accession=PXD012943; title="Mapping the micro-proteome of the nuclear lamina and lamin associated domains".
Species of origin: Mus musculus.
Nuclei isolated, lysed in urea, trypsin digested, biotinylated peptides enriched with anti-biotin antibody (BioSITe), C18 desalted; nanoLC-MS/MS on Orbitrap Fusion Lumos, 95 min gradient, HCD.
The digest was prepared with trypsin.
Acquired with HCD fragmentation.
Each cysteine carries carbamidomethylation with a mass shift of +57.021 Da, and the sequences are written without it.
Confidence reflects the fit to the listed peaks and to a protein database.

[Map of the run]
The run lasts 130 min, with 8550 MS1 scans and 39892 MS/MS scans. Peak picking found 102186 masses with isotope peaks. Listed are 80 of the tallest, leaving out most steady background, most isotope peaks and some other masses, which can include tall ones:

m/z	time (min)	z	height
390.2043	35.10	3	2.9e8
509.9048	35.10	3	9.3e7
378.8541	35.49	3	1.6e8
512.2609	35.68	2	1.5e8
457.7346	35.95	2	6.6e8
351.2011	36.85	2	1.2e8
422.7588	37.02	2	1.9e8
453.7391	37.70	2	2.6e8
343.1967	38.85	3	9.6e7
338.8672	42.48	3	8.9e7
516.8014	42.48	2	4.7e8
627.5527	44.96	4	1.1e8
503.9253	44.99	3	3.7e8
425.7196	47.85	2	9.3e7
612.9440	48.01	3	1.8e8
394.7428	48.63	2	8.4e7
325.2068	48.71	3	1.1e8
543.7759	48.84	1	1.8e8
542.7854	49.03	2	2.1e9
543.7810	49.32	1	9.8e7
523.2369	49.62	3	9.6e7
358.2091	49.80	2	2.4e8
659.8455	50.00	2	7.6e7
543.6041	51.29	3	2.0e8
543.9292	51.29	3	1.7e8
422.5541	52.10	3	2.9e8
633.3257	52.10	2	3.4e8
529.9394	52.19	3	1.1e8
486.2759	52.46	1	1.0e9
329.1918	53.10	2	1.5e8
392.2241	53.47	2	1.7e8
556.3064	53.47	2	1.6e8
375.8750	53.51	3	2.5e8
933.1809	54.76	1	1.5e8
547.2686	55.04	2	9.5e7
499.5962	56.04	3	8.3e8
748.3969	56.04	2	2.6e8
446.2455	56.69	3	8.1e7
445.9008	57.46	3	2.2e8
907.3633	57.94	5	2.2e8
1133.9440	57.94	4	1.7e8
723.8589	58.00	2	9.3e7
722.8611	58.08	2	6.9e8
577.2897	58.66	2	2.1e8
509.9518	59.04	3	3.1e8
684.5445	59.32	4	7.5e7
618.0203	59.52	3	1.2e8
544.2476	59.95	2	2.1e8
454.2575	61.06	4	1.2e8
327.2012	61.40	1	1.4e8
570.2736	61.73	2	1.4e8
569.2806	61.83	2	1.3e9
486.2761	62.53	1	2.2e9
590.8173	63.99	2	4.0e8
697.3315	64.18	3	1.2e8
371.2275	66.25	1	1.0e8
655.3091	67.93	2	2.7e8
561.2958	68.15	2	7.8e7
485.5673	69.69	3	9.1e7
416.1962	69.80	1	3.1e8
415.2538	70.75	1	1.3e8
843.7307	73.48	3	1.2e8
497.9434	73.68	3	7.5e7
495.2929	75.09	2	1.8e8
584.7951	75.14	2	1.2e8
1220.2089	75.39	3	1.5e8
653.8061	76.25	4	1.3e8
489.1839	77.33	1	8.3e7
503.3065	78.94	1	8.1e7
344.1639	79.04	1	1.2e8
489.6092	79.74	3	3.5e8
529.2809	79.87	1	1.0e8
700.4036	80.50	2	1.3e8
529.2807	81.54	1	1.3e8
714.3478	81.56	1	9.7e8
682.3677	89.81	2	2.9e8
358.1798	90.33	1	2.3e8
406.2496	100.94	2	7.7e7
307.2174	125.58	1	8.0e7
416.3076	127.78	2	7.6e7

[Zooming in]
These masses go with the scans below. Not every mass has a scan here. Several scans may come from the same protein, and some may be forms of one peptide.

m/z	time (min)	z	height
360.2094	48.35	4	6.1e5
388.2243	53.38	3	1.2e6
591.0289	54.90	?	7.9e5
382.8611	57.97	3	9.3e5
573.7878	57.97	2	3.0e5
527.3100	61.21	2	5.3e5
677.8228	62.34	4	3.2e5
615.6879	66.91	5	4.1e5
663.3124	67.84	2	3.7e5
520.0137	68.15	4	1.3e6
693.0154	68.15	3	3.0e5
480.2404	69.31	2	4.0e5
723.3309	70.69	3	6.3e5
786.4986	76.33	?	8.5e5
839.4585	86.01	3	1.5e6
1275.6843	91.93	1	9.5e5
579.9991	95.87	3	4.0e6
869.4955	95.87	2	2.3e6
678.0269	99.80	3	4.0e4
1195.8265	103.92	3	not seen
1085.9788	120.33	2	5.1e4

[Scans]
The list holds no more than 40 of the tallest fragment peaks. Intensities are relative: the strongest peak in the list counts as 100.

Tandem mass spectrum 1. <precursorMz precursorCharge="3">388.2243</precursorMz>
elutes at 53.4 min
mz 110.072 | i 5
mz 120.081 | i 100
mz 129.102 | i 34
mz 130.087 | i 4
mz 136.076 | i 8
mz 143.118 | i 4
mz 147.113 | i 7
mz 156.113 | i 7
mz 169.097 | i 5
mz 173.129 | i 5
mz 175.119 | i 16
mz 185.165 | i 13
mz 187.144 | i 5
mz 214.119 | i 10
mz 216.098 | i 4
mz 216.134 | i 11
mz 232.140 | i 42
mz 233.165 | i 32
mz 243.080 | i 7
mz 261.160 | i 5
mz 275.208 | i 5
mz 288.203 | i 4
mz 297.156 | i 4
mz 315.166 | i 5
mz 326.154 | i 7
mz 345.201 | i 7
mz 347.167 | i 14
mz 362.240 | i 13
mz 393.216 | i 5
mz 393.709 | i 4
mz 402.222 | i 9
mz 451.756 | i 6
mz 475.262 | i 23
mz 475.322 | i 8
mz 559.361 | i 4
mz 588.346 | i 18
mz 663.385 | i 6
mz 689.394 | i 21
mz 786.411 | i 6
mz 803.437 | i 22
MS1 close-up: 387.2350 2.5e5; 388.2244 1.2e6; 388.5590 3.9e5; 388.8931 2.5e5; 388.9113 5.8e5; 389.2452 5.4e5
Possible sequences:
#1 FIVNTLKDGR [99%]
Ions assigned: [(120.081, "immonium F"), (175.119, "y1"), (214.119, "int(VN)"), (216.098, "int(NT)"), (232.140, "y2"), (233.165, "a2"), (261.160, "b2"), (297.156, "int(VNT-H2O)"), (315.166, "int(VNT)"), (345.201, "y6^2"), (347.167, "y3"), (393.216, "y7-H2O^2"), (393.709, "y7-NH3^2"), (402.222, "y7^2"), (451.756, "y8^2"), (475.262, "y4"), (588.346, "y5"), (689.394, "y6"), (786.411, "y7-NH3"), (803.437, "y7")]
Another precursor seems to contribute: KLFIGMISKK (3+), giving y1 147.113, y2 275.208, y3 362.240, y4 475.322, b5 559.361, y6 663.385

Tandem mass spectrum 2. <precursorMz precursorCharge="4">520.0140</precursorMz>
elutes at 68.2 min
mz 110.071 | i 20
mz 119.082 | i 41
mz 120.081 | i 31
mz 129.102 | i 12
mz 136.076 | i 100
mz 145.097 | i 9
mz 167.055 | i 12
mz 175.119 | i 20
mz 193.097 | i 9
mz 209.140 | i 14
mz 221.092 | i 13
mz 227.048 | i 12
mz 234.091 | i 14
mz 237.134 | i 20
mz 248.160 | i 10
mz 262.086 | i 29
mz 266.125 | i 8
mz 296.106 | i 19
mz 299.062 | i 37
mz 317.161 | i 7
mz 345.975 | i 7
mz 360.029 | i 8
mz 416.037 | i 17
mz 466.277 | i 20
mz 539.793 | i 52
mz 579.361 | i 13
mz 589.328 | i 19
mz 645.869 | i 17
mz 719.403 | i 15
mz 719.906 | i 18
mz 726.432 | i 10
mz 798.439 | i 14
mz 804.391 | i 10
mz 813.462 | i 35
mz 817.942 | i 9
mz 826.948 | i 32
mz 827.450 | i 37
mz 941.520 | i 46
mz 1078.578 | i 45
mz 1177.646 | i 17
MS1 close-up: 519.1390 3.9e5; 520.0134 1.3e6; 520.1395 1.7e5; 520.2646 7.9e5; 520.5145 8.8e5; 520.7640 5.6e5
Possible sequences:
#1 TCYGGTFLVHQSFLYKR [99%]
Ions assigned: [(110.071, "immonium H"), (120.081, "immonium F"), (136.076, "immonium Y"), (175.119, "y1"), (193.097, "int(YG-CO)"), (209.140, "int(VH-CO)"), (221.092, "int(YG)"), (234.091, "a2"), (237.134, "int(VH)"), (262.086, "b2"), (266.125, "int(HQ)"), (466.277, "y3"), (539.793, "y8^2"), (579.361, "y4"), (589.328, "y9^2"), (645.869, "y10^2"), (719.403, "y11^2"), (719.906, "y11^2 iso1"), (726.432, "y5"), (798.439, "y13^2"), (813.462, "y6"), (817.942, "y14-H2O^2"), (826.948, "y14^2"), (827.450, "y14^2 iso1"), (941.520, "y7"), (1078.578, "y8"), (1177.646, "y9")]

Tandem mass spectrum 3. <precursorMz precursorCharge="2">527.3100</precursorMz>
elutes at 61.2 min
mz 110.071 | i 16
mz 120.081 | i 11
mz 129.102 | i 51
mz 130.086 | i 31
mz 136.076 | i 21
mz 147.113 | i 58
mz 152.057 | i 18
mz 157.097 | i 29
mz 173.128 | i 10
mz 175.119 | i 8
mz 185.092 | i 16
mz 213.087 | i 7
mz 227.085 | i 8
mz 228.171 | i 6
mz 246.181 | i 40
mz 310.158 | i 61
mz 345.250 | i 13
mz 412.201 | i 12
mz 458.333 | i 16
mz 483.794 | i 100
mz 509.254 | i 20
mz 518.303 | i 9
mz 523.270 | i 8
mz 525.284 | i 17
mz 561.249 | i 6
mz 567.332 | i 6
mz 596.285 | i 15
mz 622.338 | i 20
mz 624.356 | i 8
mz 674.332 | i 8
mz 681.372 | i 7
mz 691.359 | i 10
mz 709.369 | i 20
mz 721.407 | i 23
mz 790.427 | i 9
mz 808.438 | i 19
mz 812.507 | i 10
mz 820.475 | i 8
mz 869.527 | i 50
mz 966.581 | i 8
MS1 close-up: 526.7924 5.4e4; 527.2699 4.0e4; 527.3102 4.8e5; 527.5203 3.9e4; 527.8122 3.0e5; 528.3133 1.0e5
Possible sequences:
#1 SPGK[Biotin]LVVK [80%]
#2 something unlisted [20%]
Ions assigned: [(129.102, "y1-H2O"), (130.086, "y1-NH3"), (147.113, "y1"), (157.097, "a2"), (185.092, "b2"), (228.171, "y2-H2O"), (246.181, "y2"), (345.250, "y3"), (412.201, "int(GK[Biotin])"), (458.333, "y4"), (483.794, "y7^2"), (509.254, "int(PGK[Biotin])"), (518.303, "p-H2O^2"), (525.284, "int(GK[Biotin]L)"), (567.332, "int(K[Biotin]LV)"), (596.285, "b4"), (622.338, "int(PGK[Biotin]L)"), (624.356, "int(GK[Biotin]LV)"), (681.372, "a5"), (691.359, "b5-H2O"), (709.369, "b5"), (721.407, "int(PGK[Biotin]LV)"), (790.427, "b6-H2O"), (808.438, "b6"), (812.507, "y5"), (820.475, "int(PGK[Biotin]LVV)"), (869.527, "y6"), (966.581, "y7")]

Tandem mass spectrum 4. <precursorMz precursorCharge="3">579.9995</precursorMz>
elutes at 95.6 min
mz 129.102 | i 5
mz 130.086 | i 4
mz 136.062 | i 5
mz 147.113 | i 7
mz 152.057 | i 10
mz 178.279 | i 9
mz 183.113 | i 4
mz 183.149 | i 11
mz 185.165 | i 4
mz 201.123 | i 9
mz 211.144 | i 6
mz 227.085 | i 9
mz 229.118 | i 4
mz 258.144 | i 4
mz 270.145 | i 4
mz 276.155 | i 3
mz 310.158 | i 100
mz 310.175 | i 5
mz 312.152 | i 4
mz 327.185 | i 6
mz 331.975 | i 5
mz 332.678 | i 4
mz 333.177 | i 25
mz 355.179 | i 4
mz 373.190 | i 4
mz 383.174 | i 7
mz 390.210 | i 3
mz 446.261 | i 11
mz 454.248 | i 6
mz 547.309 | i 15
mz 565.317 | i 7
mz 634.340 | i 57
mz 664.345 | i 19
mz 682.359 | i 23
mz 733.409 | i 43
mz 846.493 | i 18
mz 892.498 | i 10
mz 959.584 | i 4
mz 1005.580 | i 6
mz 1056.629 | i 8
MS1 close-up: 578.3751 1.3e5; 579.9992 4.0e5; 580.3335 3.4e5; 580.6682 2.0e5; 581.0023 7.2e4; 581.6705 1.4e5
Possible sequences:
#1 EVVK[Biotin]PLLVSTLGEK [90%]
Ions assigned: [(129.102, "y1-H2O"), (130.086, "y1-NH3"), (147.113, "y1"), (183.149, "int(PL-CO)"), (201.123, "a2"), (211.144, "int(PL)"), (229.118, "b2"), (258.144, "y2-H2O"), (276.155, "y2"), (310.175, "b3-H2O"), (332.678, "b4-H2O^2"), (333.177, "y3"), (390.210, "b5^2"), (446.261, "y4"), (454.248, "int(VK[Biotin])"), (547.309, "y5"), (565.317, "int(K[Biotin]PL)"), (634.340, "y6"), (664.345, "b4-H2O"), (682.359, "b4"), (733.409, "y7"), (846.493, "y8"), (892.498, "b6"), (959.584, "y9"), (1005.580, "b7"), (1056.629, "y10")]

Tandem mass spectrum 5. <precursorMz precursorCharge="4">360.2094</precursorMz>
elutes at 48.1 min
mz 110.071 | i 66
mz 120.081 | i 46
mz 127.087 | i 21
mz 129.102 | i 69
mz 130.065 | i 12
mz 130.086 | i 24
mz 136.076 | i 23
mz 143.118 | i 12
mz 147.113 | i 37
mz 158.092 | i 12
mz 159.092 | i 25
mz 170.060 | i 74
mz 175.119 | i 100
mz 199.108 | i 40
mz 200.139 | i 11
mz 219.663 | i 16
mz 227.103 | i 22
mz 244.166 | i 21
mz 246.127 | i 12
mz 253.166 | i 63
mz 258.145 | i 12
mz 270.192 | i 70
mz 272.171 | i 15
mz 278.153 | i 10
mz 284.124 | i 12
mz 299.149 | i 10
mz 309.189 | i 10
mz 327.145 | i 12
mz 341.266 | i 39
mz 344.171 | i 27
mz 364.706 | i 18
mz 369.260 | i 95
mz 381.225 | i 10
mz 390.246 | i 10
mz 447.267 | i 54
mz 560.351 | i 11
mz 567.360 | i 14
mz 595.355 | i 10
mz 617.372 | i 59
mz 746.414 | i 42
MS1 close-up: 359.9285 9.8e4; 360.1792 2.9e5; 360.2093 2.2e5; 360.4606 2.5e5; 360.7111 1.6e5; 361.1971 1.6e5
Possible sequences:
#1 LRVPEPEGLGSKR [99%]
Ions assigned: [(127.087, "b2-NH3^2"), (158.092, "y1-NH3"), (175.119, "y1"), (199.108, "int(PE-CO)"), (227.103, "int(PE)"), (253.166, "b2-NH3"), (258.145, "int(LGS)"), (270.192, "b2"), (284.124, "int(PEG)"), (309.189, "y6^2"), (341.266, "a3"), (364.706, "y7-H2O^2"), (369.260, "b3"), (390.246, "y3"), (447.267, "y4"), (560.351, "y5"), (567.360, "a5"), (595.355, "b5"), (617.372, "y6"), (746.414, "y7")]

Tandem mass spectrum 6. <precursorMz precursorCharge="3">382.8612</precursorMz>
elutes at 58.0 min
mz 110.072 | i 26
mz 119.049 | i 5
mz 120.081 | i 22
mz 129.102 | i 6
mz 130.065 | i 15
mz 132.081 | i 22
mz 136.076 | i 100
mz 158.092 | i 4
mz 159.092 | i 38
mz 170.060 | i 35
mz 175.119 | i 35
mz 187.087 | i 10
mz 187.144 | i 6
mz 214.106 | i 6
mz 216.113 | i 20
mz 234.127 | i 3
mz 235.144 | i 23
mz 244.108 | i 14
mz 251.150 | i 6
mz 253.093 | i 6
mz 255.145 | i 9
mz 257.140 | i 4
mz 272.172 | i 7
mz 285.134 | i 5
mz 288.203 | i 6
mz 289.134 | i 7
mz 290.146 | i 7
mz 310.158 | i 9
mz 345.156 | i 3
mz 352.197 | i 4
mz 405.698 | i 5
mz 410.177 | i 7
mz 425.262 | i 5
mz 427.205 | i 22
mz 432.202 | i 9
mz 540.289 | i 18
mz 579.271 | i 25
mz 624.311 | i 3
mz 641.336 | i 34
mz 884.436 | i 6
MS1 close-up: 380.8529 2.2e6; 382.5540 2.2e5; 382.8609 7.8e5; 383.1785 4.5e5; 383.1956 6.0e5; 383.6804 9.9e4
Possible sequences:
#1 YVGWTLHDR [99%]
Ions assigned: [(110.072, "immonium H"), (136.076, "immonium Y"), (158.092, "y1-NH3"), (159.092, "immonium W"), (175.119, "y1"), (214.106, "y3^2"), (216.113, "int(GW-CO)"), (235.144, "a2"), (244.108, "int(GW)"), (251.150, "int(LH)"), (253.093, "int(HD)"), (290.146, "y2"), (345.156, "int(GWT)"), (352.197, "int(TLH)"), (405.698, "y6-NH3^2"), (410.177, "y3-NH3"), (427.205, "y3"), (540.289, "y4"), (624.311, "y5-NH3"), (641.336, "y5"), (884.436, "y7")]

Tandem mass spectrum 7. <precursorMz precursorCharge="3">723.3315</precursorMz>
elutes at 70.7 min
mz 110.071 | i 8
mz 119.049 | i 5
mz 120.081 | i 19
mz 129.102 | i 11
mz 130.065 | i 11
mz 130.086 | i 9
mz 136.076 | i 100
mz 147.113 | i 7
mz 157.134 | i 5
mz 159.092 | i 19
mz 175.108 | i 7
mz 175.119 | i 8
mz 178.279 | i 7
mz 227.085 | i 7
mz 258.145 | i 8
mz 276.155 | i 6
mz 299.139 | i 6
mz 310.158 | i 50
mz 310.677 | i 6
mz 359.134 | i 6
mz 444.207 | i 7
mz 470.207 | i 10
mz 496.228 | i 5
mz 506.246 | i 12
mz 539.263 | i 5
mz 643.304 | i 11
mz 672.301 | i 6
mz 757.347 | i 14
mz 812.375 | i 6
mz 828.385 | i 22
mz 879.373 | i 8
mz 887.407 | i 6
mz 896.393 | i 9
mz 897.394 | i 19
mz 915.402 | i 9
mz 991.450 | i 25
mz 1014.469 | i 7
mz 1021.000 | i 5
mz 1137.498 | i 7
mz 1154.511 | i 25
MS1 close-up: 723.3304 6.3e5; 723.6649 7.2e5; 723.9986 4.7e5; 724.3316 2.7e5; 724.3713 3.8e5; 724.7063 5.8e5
Possible sequences:
#1 TTK[Biotin]DGWVYYANHTEEK [80%]
#2 something unlisted [20%]
Ions assigned: [(110.071, "immonium H"), (129.102, "y1-H2O"), (130.086, "y1-NH3"), (136.076, "immonium Y"), (147.113, "y1"), (159.092, "immonium W"), (175.108, "a2"), (258.145, "y2-H2O"), (276.155, "y2"), (359.134, "int(DGW)"), (470.207, "int(K[Biotin]D)"), (496.228, "y8^2"), (506.246, "y4"), (539.263, "b3-H2O"), (643.304, "y5"), (672.301, "b4"), (757.347, "y6"), (828.385, "y7"), (887.407, "a6"), (897.394, "b6-H2O"), (915.402, "b6"), (991.450, "y8"), (1014.469, "b7"), (1154.511, "y9")]

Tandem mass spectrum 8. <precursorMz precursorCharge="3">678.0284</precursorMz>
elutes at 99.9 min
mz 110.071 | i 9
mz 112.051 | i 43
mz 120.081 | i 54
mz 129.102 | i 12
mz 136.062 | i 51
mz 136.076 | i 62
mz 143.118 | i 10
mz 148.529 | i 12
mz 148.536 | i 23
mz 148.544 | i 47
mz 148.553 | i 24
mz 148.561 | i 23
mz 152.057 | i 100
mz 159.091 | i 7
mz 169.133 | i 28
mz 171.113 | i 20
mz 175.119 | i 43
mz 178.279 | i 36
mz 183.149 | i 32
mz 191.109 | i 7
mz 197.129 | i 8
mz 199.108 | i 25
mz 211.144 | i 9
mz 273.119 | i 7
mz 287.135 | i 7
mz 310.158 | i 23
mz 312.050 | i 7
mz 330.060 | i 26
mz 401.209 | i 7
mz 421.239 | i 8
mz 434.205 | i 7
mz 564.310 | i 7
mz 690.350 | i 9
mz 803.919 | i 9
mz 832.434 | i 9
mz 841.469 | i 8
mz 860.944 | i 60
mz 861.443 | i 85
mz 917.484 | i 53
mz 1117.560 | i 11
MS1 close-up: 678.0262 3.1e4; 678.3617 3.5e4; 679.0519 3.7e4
Possible sequences:
#1 TPLGGNFLVYESFLYRR [90%]
Ions assigned: [(120.081, "immonium F"), (136.076, "immonium Y"), (171.113, "a2"), (175.119, "y1"), (199.108, "b2"), (421.239, "y6^2"), (803.919, "y12^2"), (832.434, "y13^2"), (841.469, "y6"), (860.944, "y14^2"), (861.443, "y14^2 iso1"), (917.484, "y15^2")]

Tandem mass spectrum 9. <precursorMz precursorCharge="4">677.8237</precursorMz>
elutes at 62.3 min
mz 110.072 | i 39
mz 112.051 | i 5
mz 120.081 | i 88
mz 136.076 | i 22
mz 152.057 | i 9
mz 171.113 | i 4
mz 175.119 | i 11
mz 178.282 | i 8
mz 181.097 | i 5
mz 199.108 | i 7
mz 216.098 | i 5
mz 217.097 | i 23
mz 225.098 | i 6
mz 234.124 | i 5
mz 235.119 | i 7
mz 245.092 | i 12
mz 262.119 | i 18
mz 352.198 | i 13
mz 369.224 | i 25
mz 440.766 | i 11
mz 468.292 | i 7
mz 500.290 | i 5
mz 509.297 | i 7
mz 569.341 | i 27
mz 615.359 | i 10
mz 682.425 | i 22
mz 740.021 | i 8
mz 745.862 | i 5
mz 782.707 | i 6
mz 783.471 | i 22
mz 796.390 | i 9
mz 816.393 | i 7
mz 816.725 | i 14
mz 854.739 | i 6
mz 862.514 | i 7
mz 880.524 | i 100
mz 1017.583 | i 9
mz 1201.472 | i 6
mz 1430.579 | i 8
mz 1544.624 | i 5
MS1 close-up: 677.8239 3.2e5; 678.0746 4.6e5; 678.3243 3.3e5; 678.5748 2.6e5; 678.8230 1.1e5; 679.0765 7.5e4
Possible sequences:
#1 FNTQCTRPDCTFYHPTITVPPR [99%]
Ions assigned: [(110.072, "immonium H"), (120.081, "immonium F"), (136.076, "immonium Y"), (171.113, "int(PT-CO)"), (175.119, "y1"), (181.097, "int(PT-H2O)"), (199.108, "int(PT)"), (216.098, "int(NT)"), (234.124, "a2"), (235.119, "int(HP)"), (245.092, "b2-NH3"), (262.119, "b2"), (352.198, "y3-NH3"), (369.224, "y3"), (440.766, "y8^2"), (468.292, "y4"), (500.290, "y9-H2O^2"), (509.297, "y9^2"), (569.341, "y5"), (682.425, "y6"), (740.021, "y18^3"), (782.707, "y19^3"), (783.471, "y7"), (816.393, "y20^3"), (816.725, "y20^3 iso1"), (862.514, "y8-H2O"), (880.524, "y8"), (1017.583, "y9")]

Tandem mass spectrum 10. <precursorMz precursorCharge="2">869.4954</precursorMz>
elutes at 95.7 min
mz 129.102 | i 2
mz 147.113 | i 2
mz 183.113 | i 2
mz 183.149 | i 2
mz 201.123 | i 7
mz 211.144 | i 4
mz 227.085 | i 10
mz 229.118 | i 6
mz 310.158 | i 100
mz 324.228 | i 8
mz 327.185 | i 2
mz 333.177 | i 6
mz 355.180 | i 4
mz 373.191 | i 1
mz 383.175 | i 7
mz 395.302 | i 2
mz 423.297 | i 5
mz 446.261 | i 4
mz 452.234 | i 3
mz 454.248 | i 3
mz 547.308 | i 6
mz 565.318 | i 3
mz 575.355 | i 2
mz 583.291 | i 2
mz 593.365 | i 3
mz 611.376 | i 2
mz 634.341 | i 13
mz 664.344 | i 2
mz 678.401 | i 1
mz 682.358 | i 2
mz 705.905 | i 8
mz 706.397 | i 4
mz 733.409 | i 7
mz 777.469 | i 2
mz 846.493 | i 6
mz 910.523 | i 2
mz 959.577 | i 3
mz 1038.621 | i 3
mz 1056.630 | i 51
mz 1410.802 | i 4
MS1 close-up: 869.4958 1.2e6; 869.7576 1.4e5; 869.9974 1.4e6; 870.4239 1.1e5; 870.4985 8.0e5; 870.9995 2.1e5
The same neutral mass as scan 4, in a different charge state and at about the same time. The peaks in common include that scan's y3, y4, y5, y6, y7, y8, y9 and y10.
Possible sequences:
#1 EVVK[Biotin]PLLVSTLGEK [90%]
Ions assigned: [(129.102, "y1-H2O"), (147.113, "y1"), (183.149, "int(PL-CO)"), (201.123, "a2"), (211.144, "int(PL)"), (229.118, "b2"), (324.228, "int(PLL)"), (333.177, "y3"), (423.297, "int(PLLV)"), (446.261, "y4"), (452.234, "int(K[Biotin]P)"), (454.248, "int(VK[Biotin])"), (547.308, "y5"), (565.318, "int(K[Biotin]PL)"), (611.376, "int(PLLVST)"), (634.341, "y6"), (664.344, "b4-H2O"), (678.401, "int(K[Biotin]PLL)"), (682.358, "b4"), (705.905, "y11^2"), (733.409, "y7"), (846.493, "y8"), (959.577, "y9"), (1038.621, "y10-H2O"), (1056.630, "y10"), (1410.802, "y11")]

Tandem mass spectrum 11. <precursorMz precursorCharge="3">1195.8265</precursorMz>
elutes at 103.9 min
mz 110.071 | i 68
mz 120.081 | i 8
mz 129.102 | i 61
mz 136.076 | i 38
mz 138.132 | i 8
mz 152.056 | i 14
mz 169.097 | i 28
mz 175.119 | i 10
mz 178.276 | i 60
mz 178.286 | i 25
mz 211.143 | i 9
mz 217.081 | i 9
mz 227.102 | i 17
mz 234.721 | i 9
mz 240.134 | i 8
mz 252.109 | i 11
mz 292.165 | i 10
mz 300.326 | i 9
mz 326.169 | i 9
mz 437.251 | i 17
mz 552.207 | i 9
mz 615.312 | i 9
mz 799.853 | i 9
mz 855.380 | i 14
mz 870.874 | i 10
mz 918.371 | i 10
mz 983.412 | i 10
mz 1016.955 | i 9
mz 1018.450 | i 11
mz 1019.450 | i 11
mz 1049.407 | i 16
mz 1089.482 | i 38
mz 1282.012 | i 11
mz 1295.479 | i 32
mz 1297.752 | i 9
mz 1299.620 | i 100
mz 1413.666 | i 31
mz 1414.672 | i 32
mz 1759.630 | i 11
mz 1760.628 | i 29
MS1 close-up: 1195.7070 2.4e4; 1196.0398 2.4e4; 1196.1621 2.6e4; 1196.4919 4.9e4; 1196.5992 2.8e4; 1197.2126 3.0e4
Possible sequences:
#1 [Gln->pyro-Glu]-QADRDWYMMDEGYDEFHNPLAYSSEDYVR [90%]
Ions assigned: [(110.071, "immonium H"), (120.081, "immonium F"), (136.076, "immonium Y"), (175.119, "y1"), (211.143, "int(PL)"), (217.081, "int(SE)"), (252.109, "int(HN)"), (437.251, "y3"), (552.207, "b5-NH3"), (855.380, "y7"), (918.371, "b7"), (1018.450, "y8"), (1019.450, "y8 iso1"), (1049.407, "b8"), (1089.482, "y9"), (1295.479, "b10"), (1299.620, "y11"), (1413.666, "y12"), (1414.672, "y12 iso1"), (1759.630, "b14")]

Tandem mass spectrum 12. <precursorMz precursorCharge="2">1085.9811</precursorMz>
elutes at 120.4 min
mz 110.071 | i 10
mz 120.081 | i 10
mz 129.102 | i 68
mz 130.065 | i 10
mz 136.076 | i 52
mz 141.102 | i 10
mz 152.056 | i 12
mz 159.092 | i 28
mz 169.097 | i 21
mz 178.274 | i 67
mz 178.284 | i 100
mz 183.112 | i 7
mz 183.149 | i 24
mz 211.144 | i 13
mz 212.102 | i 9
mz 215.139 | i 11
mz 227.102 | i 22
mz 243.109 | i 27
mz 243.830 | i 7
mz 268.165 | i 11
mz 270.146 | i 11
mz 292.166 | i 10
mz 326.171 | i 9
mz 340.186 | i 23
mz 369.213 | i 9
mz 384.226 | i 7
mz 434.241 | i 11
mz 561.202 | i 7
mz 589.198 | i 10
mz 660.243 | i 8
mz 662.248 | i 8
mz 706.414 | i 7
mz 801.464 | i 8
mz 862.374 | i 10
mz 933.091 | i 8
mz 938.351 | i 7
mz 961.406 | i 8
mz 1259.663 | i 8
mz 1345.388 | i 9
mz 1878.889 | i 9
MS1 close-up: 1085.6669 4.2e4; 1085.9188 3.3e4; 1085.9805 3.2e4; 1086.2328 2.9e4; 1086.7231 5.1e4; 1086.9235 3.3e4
Possible sequences: no reliable match

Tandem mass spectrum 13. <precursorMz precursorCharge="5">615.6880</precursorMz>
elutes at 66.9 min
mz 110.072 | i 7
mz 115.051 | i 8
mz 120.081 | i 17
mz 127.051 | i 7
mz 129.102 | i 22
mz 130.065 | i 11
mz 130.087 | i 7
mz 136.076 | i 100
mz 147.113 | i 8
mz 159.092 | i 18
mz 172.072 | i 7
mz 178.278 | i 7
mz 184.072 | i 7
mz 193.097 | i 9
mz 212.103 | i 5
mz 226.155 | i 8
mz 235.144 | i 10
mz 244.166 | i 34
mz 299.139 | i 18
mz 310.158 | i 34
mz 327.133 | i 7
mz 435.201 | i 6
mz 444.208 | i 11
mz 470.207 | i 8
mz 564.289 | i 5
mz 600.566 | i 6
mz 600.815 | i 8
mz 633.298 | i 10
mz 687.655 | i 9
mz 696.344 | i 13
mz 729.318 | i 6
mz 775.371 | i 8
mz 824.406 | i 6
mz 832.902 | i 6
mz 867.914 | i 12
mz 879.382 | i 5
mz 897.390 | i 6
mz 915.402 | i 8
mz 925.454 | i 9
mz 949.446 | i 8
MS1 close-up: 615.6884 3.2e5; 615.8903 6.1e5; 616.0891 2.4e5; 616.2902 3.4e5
Possible sequences:
#1 TTK[Biotin]DGWVYYANHTEEKTQWEHPK [85%]
#2 something unlisted [15%]
Ions assigned: [(110.072, "immonium H"), (129.102, "y1-H2O"), (130.087, "y1-NH3"), (136.076, "immonium Y"), (147.113, "y1"), (159.092, "immonium W"), (226.155, "y2-H2O"), (244.166, "y2"), (299.139, "int(YY-CO)"), (327.133, "int(YY)"), (470.207, "int(K[Biotin]D)"), (633.298, "y15^3"), (687.655, "y16^3"), (696.344, "y5"), (729.318, "b5"), (775.371, "y12^2"), (824.406, "y6"), (867.914, "y14^2"), (897.390, "b6-H2O"), (915.402, "b6"), (925.454, "y7"), (949.446, "y15^2")]

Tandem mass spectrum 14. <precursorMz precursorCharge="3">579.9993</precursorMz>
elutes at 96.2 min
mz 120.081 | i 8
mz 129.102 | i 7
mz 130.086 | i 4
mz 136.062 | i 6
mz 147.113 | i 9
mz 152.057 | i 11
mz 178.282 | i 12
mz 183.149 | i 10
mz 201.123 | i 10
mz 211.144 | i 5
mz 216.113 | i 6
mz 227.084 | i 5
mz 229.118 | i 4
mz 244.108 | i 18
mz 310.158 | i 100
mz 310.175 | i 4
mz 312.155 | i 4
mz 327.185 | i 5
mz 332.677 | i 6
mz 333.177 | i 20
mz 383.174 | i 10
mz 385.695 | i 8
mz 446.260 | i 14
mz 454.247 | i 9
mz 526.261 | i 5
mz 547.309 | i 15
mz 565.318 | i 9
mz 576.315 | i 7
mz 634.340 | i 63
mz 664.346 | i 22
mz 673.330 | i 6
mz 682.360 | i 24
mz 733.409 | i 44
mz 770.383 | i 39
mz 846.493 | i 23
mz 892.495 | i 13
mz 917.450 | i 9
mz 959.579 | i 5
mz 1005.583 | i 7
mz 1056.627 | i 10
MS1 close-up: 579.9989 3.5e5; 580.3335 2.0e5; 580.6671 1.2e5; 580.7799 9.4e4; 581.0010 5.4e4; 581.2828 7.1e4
Same neutral mass as scan 10, at another charge and at about the same time. Shared peaks include scan 10's y3, y4, y5, y6, y7, y8, y9 and y10.
Possible sequences:
#1 EVVK[Biotin]PLLVSTLGEK [90%]
Ions assigned: [(129.102, "y1-H2O"), (130.086, "y1-NH3"), (147.113, "y1"), (183.149, "int(PL-CO)"), (201.123, "a2"), (211.144, "int(PL)"), (229.118, "b2"), (310.175, "b3-H2O"), (332.677, "b4-H2O^2"), (333.177, "y3"), (446.260, "y4"), (454.247, "int(VK[Biotin])"), (547.309, "y5"), (565.318, "int(K[Biotin]PL)"), (634.340, "y6"), (664.346, "b4-H2O"), (682.360, "b4"), (733.409, "y7"), (846.493, "y8"), (892.495, "b6"), (959.579, "y9"), (1005.583, "b7"), (1056.627, "y10")]

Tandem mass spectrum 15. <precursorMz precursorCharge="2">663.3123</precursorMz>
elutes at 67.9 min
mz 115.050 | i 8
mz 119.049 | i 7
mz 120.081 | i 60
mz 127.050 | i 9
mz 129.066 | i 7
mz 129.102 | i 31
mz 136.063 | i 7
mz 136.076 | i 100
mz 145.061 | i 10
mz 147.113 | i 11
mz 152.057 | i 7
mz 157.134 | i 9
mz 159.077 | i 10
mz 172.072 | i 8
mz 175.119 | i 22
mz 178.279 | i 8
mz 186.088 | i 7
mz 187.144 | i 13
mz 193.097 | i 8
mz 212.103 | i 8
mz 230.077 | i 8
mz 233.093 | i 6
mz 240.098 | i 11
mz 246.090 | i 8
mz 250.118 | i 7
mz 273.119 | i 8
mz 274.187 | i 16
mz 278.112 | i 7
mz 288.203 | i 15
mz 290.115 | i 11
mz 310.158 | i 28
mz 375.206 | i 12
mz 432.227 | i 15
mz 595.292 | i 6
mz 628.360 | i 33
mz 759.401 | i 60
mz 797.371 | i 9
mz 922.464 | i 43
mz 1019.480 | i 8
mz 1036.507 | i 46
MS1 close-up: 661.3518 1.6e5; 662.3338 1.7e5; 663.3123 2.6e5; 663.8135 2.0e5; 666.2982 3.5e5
Possible sequences:
#1 TGMNYMK[Biotin]VR [90%]
Ions assigned: [(136.076, "immonium Y"), (159.077, "b2"), (175.119, "y1"), (246.090, "int(MN)"), (250.118, "int(NY-CO)"), (274.187, "y2"), (278.112, "int(NY)"), (290.115, "b3"), (628.360, "y3"), (759.401, "y4"), (922.464, "y5"), (1019.480, "y6-NH3"), (1036.507, "y6")]

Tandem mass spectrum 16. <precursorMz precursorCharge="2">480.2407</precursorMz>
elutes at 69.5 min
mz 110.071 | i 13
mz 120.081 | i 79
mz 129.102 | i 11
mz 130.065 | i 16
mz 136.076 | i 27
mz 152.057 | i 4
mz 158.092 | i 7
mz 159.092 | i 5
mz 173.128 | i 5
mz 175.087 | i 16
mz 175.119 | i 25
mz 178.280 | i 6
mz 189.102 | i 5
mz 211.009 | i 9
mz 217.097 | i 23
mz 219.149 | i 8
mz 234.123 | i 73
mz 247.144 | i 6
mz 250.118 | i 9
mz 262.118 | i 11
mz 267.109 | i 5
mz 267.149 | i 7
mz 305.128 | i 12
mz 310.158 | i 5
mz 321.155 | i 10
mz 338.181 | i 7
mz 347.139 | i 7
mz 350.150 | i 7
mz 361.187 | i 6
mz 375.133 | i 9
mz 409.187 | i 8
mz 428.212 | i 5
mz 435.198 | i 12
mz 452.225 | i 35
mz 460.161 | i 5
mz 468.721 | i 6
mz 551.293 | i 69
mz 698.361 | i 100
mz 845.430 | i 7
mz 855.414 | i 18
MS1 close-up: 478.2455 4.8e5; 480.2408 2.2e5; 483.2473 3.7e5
Possible sequences:
#1 NFFVNYR [99%]
Ions assigned: [(120.081, "immonium F"), (136.076, "immonium Y"), (158.092, "y1-NH3"), (175.119, "y1"), (219.149, "int(FV-CO)"), (234.123, "a2"), (247.144, "int(FV)"), (262.118, "b2"), (321.155, "y2-NH3"), (338.181, "y2"), (361.187, "int(FVN)"), (409.187, "b3"), (435.198, "y3-NH3"), (452.225, "y3"), (551.293, "y4"), (698.361, "y5"), (845.430, "y6")]

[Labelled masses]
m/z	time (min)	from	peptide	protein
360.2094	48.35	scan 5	LRVPEPEGLGSKR	Plec
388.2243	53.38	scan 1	FIVNTLKDGR	Rpa1
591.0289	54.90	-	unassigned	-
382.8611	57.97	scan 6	YVGWTLHDR	Stag1
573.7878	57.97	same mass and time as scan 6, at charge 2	YVGWTLHDR	Stag1
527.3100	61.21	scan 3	SPGK[Biotin]LVVK (uncertain)	Mecp2, if the peptide is right
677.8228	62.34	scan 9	FNTQCTRPDCTFYHPTITVPPR	Zc3h14
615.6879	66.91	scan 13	TTK[Biotin]DGWVYYANHTEEKTQWEHPK	Wwox
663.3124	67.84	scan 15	TGMNYMK[Biotin]VR	Stag1
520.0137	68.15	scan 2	TCYGGTFLVHQSFLYKR	Flywch1
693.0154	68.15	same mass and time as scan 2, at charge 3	TCYGGTFLVHQSFLYKR	Flywch1
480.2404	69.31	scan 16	NFFVNYR	Rcor1
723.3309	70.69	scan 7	TTK[Biotin]DGWVYYANHTEEK (uncertain)	Wwox, if the peptide is right
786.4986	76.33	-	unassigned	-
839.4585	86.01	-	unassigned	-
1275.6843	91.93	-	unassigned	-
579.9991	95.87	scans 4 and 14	EVVK[Biotin]PLLVSTLGEK	Mecp2
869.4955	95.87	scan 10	EVVK[Biotin]PLLVSTLGEK	Mecp2
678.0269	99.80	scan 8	TPLGGNFLVYESFLYRR	Flywch1
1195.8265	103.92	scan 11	[Gln->pyro-Glu]-QADRDWYMMDEGYDEFHNPLAYSSEDYVR	Dhx38
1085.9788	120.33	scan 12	unassigned	-

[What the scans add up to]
- Scans 2 and 8: 2 peptides of FLYWCH-type zinc finger-containing protein 1 (Flywch1, Q8CI03). These scans cover residues 238-254 and 405-421 of its 673 residues.
- Scans 6 and 15: 2 peptides of Cohesin subunit SA-1 (Stag1, Q9D3E6). These scans cover residues 334-342 and 1171-1179 of its 1258 residues.